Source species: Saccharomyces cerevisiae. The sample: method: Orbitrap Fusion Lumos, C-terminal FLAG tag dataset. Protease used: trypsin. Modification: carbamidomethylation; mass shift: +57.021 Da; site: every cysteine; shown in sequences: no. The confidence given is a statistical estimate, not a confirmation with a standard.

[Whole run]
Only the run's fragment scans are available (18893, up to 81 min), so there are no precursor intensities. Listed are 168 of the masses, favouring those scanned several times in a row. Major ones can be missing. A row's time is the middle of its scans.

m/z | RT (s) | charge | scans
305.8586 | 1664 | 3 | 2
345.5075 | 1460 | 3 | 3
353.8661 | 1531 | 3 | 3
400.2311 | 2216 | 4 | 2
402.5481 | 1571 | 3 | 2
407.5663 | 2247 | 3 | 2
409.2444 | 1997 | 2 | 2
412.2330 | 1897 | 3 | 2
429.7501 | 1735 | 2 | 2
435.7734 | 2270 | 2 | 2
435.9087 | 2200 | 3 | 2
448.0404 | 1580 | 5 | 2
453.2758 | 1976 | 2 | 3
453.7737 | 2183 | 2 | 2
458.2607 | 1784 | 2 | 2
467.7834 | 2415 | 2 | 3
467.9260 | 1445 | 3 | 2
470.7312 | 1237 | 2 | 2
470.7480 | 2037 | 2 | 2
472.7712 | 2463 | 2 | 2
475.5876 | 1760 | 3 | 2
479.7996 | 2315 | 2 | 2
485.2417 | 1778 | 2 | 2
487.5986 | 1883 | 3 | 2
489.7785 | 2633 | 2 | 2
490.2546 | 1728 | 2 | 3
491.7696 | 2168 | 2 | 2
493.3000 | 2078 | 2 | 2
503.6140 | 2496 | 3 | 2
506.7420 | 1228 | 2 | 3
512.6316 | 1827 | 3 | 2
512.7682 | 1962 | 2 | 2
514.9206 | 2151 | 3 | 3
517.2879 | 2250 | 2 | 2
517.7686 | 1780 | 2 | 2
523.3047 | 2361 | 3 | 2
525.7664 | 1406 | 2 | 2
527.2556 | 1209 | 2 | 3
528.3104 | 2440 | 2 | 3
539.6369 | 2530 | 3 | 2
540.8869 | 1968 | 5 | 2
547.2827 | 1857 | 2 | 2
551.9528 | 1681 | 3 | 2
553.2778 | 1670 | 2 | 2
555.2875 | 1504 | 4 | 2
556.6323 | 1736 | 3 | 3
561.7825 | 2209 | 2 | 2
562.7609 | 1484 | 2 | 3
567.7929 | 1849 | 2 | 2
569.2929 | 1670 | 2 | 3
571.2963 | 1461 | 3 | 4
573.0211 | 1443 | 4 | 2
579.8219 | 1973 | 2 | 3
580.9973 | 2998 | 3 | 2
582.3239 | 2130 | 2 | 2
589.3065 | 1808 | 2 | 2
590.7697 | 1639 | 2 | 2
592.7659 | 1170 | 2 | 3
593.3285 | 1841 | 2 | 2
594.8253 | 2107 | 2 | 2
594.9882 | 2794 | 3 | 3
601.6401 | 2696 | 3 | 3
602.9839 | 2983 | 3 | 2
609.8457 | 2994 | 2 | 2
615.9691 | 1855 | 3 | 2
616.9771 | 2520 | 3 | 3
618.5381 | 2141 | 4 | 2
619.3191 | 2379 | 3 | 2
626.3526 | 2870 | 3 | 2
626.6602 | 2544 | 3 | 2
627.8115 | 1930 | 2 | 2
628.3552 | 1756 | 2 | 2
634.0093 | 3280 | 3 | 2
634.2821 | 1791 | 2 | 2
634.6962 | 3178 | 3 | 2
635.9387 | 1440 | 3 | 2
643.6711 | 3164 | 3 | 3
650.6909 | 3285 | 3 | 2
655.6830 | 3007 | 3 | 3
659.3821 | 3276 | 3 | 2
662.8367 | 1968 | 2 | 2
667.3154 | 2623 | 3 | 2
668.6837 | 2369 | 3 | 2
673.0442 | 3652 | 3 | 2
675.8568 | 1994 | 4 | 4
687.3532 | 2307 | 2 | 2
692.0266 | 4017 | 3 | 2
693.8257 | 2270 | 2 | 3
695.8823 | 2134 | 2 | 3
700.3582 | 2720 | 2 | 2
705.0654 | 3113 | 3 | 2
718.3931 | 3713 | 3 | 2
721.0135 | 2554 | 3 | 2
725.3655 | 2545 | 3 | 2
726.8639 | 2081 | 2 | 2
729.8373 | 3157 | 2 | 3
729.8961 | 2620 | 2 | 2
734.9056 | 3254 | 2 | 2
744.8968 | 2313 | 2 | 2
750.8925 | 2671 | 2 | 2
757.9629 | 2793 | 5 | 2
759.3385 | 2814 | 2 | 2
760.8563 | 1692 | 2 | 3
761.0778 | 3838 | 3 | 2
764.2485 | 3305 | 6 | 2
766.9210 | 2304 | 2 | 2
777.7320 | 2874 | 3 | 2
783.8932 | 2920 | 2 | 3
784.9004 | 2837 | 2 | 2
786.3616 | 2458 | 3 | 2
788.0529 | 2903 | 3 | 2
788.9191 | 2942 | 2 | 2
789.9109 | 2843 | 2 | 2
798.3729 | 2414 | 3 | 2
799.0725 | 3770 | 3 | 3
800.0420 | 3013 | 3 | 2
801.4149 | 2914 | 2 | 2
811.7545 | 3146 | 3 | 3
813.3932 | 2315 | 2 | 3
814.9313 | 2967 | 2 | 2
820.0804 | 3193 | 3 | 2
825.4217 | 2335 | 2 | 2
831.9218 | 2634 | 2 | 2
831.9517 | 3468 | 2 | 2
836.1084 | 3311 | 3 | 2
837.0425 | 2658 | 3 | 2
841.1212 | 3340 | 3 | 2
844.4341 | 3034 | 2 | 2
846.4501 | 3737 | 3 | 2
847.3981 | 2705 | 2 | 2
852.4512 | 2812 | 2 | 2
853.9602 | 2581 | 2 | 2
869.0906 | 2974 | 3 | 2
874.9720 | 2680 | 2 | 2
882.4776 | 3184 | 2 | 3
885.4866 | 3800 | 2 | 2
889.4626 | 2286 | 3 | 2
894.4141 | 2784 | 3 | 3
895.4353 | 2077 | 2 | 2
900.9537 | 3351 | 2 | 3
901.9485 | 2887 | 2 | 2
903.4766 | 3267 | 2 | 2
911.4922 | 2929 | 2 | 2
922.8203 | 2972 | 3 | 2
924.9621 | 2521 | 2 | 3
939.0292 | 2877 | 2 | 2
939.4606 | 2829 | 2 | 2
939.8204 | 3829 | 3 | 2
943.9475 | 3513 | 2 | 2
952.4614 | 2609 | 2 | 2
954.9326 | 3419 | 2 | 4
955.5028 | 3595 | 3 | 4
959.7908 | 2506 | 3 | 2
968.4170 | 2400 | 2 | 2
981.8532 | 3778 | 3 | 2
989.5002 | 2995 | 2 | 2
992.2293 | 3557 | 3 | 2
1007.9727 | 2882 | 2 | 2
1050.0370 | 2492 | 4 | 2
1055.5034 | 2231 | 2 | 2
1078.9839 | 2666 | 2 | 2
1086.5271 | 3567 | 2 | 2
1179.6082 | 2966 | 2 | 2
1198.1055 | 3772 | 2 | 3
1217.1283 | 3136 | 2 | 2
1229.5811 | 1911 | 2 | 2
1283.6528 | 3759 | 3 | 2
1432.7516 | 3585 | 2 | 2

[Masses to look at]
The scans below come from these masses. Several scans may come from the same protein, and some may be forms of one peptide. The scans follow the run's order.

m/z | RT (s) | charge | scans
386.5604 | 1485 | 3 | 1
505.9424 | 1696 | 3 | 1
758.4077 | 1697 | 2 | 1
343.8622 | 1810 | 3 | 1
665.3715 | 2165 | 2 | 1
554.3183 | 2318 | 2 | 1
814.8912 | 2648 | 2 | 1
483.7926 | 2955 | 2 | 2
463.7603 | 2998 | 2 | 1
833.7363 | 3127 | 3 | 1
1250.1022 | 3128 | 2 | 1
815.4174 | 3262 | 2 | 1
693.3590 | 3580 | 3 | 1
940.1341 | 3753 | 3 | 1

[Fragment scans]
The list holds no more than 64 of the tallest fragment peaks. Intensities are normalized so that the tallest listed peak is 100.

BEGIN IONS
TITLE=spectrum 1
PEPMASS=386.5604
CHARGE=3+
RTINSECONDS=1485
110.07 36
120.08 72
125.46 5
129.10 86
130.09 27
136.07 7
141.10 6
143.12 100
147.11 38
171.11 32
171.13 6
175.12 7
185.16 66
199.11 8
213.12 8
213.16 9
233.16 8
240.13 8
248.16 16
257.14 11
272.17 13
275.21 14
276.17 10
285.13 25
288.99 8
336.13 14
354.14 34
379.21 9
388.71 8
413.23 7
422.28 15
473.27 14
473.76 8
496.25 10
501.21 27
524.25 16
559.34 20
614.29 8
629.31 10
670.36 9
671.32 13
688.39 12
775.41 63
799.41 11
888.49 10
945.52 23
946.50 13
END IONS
ID: VLGLSEHFKK, very high
Labelled peaks: 147.11 y1, 275.21 y2, 422.28 y3, 559.34 y4, 688.39 y5, 775.41 y6, 888.49 y7, 945.52 y8, 473.27 y8^2+, 213.16 b2, 129.10 y1-H2O, 130.09 y1-NH3, 379.21 y6-H2O^2+, 185.16 a2, 143.12 internal LG-CO, 171.11 internal LG, 257.14 internal HF-CO, 276.17 internal FK, 285.13 internal HF, 336.13 internal SEH-H2O, 354.14 internal SEH, 413.23 internal HFK, 501.21 internal SEHF, 110.07 imm H, 120.08 imm F

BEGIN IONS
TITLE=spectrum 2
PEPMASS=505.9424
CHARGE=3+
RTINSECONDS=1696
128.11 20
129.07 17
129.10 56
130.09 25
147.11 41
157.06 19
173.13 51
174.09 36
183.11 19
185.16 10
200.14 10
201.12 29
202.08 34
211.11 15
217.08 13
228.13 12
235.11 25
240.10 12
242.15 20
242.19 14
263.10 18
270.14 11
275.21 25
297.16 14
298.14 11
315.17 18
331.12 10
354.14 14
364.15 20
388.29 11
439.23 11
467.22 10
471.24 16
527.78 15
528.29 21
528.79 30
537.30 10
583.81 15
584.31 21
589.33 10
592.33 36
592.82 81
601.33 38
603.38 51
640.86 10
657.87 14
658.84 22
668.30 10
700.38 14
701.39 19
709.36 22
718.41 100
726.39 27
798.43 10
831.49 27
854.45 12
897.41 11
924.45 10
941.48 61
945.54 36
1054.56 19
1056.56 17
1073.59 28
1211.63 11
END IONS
ID: NSLQQNIDSQLKK, very high
Labelled peaks: 147.11 y1, 275.21 y2, 388.29 y3, 603.38 y5, 718.41 y6, 831.49 y7, 945.54 y8, 1073.59 y9, 537.30 y9^2+, 601.33 y10^2+, 657.87 y11^2+, 701.39 y12^2+, 202.08 b2, 315.17 b3, 129.10 y1-H2O, 130.09 y1-NH3, 1056.56 y9-NH3, 528.29 y9-H2O^2+, 528.79 y9-NH3^2+, 592.33 y10-H2O^2+, 592.82 y10-NH3^2+, 297.16 b3-H2O, 298.14 b3-NH3, 668.30 b6-NH3, 174.09 a2, 173.13 internal SL-CO, 183.11 internal SL-H2O, 200.14 internal NI-CO, 201.12 internal SL, 228.13 internal NI, 242.15 internal LQ, 242.19 internal LK, 331.12 internal DSQ

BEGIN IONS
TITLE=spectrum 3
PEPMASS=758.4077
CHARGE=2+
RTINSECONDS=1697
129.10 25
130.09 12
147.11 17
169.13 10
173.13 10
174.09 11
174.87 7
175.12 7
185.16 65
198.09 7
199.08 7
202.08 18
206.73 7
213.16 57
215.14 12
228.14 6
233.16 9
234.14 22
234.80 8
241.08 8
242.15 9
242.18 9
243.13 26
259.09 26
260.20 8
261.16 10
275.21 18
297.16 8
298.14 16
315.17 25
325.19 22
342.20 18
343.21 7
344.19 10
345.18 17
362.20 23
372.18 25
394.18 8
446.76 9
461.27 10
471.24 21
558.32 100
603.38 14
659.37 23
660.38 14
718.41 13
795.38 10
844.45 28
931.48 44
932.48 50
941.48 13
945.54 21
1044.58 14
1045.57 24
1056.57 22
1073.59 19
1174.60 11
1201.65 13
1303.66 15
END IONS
Same neutral mass as scan 2, at another charge and at about the same time. Shared peaks include that scan's b2, b3, y1, y2, y5, y6, y8 and y9.
ID: NSLQQNIDSQLKK, very high
Labelled peaks: 147.11 y1, 275.21 y2, 603.38 y5, 718.41 y6, 945.54 y8, 1073.59 y9, 1201.65 y10, 202.08 b2, 315.17 b3, 129.10 y1-H2O, 130.09 y1-NH3, 1056.57 y9-NH3, 297.16 b3-H2O, 298.14 b3-NH3, 174.09 a2

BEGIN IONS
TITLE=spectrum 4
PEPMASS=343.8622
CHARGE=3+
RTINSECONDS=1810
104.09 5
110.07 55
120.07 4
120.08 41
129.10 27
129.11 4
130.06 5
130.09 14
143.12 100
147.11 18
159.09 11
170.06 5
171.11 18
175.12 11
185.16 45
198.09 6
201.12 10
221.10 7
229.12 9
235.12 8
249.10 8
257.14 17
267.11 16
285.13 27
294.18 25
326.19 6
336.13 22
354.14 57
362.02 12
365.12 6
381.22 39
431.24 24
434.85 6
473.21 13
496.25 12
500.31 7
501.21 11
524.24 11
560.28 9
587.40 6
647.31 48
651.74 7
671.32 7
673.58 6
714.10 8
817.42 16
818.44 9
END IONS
Compared with scan 1, this peptide measures about 128.09 Da lighter. Recurring here: that scan's y1. Shifted by that mass: scan 1's y3 to 294.18 (y2 here), y4 to 431.24 (y3 here), y5 to 560.28 (y4 here), y6 to 647.31 (y5 here), y8 to 817.42 (y7 here).
ID: VLGLSEHFK, very high
Labelled peaks: 147.11 y1, 294.18 y2, 431.24 y3, 560.28 y4, 647.31 y5, 817.42 y7, 129.10 y1-H2O, 130.09 y1-NH3, 185.16 a2, 336.13 internal SEH-H2O, 354.14 internal SEH, 501.21 internal SEHF, 110.07 imm H, 120.08 imm F

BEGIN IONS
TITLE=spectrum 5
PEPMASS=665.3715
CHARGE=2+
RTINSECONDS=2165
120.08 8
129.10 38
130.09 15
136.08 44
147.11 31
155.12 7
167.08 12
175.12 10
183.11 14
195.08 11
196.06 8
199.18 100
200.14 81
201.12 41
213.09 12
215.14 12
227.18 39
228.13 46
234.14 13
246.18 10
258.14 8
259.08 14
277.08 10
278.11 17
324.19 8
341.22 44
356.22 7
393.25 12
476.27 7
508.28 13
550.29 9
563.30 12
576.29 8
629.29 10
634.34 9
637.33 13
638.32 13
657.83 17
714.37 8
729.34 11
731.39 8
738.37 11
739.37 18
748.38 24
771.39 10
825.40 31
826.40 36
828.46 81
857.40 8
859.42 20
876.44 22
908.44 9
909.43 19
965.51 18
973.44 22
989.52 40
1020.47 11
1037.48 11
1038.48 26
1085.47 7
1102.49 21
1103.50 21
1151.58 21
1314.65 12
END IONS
ID: NLLLQNASEISK, very high
Labelled peaks: 147.11 y1, 234.14 y2, 476.27 y4, 563.30 y5, 634.34 y6, 748.38 y7, 876.44 y8, 989.52 y9, 228.13 b2, 341.22 b3, 129.10 y1-H2O, 130.09 y1-NH3, 859.42 y8-NH3, 324.19 b3-NH3, 965.51 b9-H2O, 200.14 a2

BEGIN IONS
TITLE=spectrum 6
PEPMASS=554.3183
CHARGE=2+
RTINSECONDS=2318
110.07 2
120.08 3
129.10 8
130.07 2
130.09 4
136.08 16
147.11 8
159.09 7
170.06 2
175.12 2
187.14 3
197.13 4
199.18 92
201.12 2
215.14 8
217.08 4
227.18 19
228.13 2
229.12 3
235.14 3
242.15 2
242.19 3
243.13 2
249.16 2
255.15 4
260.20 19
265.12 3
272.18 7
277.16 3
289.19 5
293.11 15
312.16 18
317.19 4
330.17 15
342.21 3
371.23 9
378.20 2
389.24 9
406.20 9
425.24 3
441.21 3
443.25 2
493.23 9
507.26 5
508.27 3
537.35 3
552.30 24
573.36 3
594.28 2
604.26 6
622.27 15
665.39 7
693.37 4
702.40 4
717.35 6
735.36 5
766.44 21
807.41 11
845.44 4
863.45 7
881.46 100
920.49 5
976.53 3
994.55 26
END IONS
ID: IIDTIYELK, very high
Labelled peaks: 147.11 y1, 260.20 y2, 389.24 y3, 552.30 y4, 665.39 y5, 766.44 y6, 881.46 y7, 994.55 y8, 227.18 b2, 342.21 b3, 443.25 b4, 129.10 y1-H2O, 130.09 y1-NH3, 242.19 y2-H2O, 371.23 y3-H2O, 863.45 y7-H2O, 976.53 y8-H2O, 425.24 b4-H2O, 199.18 a2, 187.14 internal TI-CO, 197.13 internal TI-H2O, 201.12 internal ID-CO, 215.14 internal TI, 217.08 internal DT, 229.12 internal ID, 243.13 internal EL, 249.16 internal IY-CO, 265.12 internal YE-CO, 277.16 internal IY, 293.11 internal YE, 312.16 internal IDT-H2O, 330.17 internal IDT, 378.20 internal TIY, 406.20 internal IYE, 493.23 internal DTIY, 136.08 imm Y

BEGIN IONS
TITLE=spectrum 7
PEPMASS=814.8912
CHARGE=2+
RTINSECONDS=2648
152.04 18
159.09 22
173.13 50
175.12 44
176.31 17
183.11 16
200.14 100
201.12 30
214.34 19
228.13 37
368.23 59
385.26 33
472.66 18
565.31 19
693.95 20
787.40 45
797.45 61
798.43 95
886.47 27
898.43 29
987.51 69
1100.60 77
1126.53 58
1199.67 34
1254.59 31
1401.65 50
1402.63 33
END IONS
ID: NIFQNNGFENIYR, very high
Labelled peaks: 175.12 y1, 565.31 y4, 1126.53 y9, 1254.59 y10, 1401.65 y11, 228.13 b2, 200.14 a2

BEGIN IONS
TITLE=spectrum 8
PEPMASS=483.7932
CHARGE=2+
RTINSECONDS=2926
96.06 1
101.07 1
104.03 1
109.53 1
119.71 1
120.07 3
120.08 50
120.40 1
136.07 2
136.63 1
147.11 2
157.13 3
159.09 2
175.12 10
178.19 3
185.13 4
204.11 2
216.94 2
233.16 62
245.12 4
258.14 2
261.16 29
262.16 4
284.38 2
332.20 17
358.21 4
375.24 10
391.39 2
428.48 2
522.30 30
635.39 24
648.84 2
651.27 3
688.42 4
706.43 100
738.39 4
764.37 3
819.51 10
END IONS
ID: FLALFISR, very high
Labelled peaks: 175.12 y1, 375.24 y3, 522.30 y4, 635.39 y5, 706.43 y6, 819.51 y7, 261.16 b2, 332.20 b3, 245.12 y2-NH3, 358.21 y3-NH3, 688.42 y6-H2O, 233.16 a2, 157.13 internal LA-CO, 185.13 internal LA, 120.08 imm F

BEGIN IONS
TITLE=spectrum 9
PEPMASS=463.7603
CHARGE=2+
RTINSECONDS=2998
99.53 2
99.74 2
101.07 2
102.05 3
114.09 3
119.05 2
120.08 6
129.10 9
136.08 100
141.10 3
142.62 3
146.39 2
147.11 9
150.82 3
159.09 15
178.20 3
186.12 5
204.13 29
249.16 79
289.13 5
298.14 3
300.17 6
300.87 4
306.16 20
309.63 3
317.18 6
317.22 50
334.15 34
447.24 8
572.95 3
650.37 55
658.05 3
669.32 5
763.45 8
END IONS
ID: YIWFLGK, very high
Labelled peaks: 147.11 y1, 204.13 y2, 317.22 y3, 650.37 y5, 763.45 y6, 129.10 y1-H2O, 186.12 y2-H2O, 317.18 y5-NH3^2+, 249.16 a2, 300.17 internal IW, 306.16 internal WF-CO, 334.15 internal WF, 447.24 internal IWF, 120.08 imm F, 136.08 imm Y, 159.09 imm W

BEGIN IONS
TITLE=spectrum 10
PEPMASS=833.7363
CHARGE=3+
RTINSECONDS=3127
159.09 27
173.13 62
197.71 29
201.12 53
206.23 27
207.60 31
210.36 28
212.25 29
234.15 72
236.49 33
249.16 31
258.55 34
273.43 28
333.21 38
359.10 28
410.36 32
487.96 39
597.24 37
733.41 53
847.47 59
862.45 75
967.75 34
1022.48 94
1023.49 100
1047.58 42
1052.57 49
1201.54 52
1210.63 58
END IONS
ID: LSLSGVNDSNVDYLCESLEAVSK, high
Labelled peaks: 234.15 y2, 333.21 y3, 733.41 y7, 862.45 y8, 1022.48 y9, 201.12 b2, 173.13 a2, 1023.49 y9 isotope

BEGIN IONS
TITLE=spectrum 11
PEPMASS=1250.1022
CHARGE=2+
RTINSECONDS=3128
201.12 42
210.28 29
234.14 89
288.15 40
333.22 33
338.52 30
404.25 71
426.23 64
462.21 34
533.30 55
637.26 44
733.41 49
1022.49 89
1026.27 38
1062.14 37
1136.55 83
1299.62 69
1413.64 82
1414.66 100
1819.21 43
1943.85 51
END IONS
Same neutral mass as scan 10, at another charge and at about the same time. Recurring here: that scan's b2, y2, y3, y7 and y9.
ID: LSLSGVNDSNVDYLCESLEAVSK, high
Labelled peaks: 234.14 y2, 333.22 y3, 404.25 y4, 533.30 y5, 733.41 y7, 1022.49 y9, 1413.64 y12, 201.12 b2, 1414.66 y12 isotope

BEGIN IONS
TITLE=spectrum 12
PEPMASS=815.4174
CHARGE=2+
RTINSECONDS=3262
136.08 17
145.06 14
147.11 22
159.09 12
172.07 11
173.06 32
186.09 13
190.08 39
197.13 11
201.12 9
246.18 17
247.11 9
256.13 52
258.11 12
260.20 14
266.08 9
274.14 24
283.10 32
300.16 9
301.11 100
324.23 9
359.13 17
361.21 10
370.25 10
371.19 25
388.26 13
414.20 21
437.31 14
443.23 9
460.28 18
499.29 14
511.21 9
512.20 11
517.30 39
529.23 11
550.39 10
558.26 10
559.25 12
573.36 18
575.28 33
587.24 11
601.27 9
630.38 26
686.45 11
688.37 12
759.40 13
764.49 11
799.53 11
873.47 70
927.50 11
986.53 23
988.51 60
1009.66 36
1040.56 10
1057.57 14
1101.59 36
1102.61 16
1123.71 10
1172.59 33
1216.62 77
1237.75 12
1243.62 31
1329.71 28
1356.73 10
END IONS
ID: DGQIDIDGWIEQLK, very high
Labelled peaks: 147.11 y1, 260.20 y2, 388.26 y3, 517.30 y4, 630.38 y5, 988.51 y8, 1101.59 y9, 1216.62 y10, 1329.71 y11, 173.06 b2, 301.11 b3, 414.20 b4, 529.23 b5, 370.25 y3-H2O, 499.29 y4-H2O, 283.10 b3-H2O, 511.21 b5-H2O, 512.20 b5-NH3, 145.06 a2, 186.09 internal GQ, 258.11 internal EQ, 359.13 internal DGW, 371.19 internal IEQ, 159.09 imm W

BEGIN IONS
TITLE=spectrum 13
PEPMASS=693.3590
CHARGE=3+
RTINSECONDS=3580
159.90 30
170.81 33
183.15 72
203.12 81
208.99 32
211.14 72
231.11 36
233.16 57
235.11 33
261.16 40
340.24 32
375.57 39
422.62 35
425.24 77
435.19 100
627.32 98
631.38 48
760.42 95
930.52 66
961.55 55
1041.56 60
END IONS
ID: MVPIVDMAYQGLESGNLLK, low
Labelled peaks: 631.38 y6, 760.42 y7, 930.52 y9, 231.11 b2, 1041.56 y10-NH3, 203.12 a2, 425.24 internal PIVD, 627.32 internal PIVDMA

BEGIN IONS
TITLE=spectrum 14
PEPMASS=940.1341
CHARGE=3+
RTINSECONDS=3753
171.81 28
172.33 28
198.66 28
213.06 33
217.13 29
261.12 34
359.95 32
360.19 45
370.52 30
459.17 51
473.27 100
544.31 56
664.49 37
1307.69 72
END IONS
ID: no confident match

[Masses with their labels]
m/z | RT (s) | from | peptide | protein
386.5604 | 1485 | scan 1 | VLGLSEHFKK | AAT1
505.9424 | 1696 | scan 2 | NSLQQNIDSQLKK | AAT1
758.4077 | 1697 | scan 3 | NSLQQNIDSQLKK | AAT1
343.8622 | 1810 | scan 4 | VLGLSEHFK | AAT1
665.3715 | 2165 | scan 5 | NLLLQNASEISK | GYP8
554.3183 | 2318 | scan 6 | IIDTIYELK | AAT1
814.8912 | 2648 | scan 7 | NIFQNNGFENIYR | AAT1
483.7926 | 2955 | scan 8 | FLALFISR | AAT1
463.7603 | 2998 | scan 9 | YIWFLGK | HUL5
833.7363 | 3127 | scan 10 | LSLSGVNDSNVDYLCESLEAVSK | AAT1
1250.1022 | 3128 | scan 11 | LSLSGVNDSNVDYLCESLEAVSK | AAT1
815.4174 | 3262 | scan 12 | DGQIDIDGWIEQLK | AAT1
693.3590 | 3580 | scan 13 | MVPIVDMAYQGLESGNLLK (uncertain) | AAT1, if the peptide is right
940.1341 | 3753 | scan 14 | no label | -

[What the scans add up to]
- Scans 1, 2, 3, 4, 6, 7, 8, 10, 11 and 12: 8 peptides of Aspartate aminotransferase, mitochondrial (AAT1, Q01802). These scans cover residues 31-40, 139-146, 160-172, 178-191, 230-238, 318-330 and 424-446 of its 451 residues. Scan 13 may belong here too.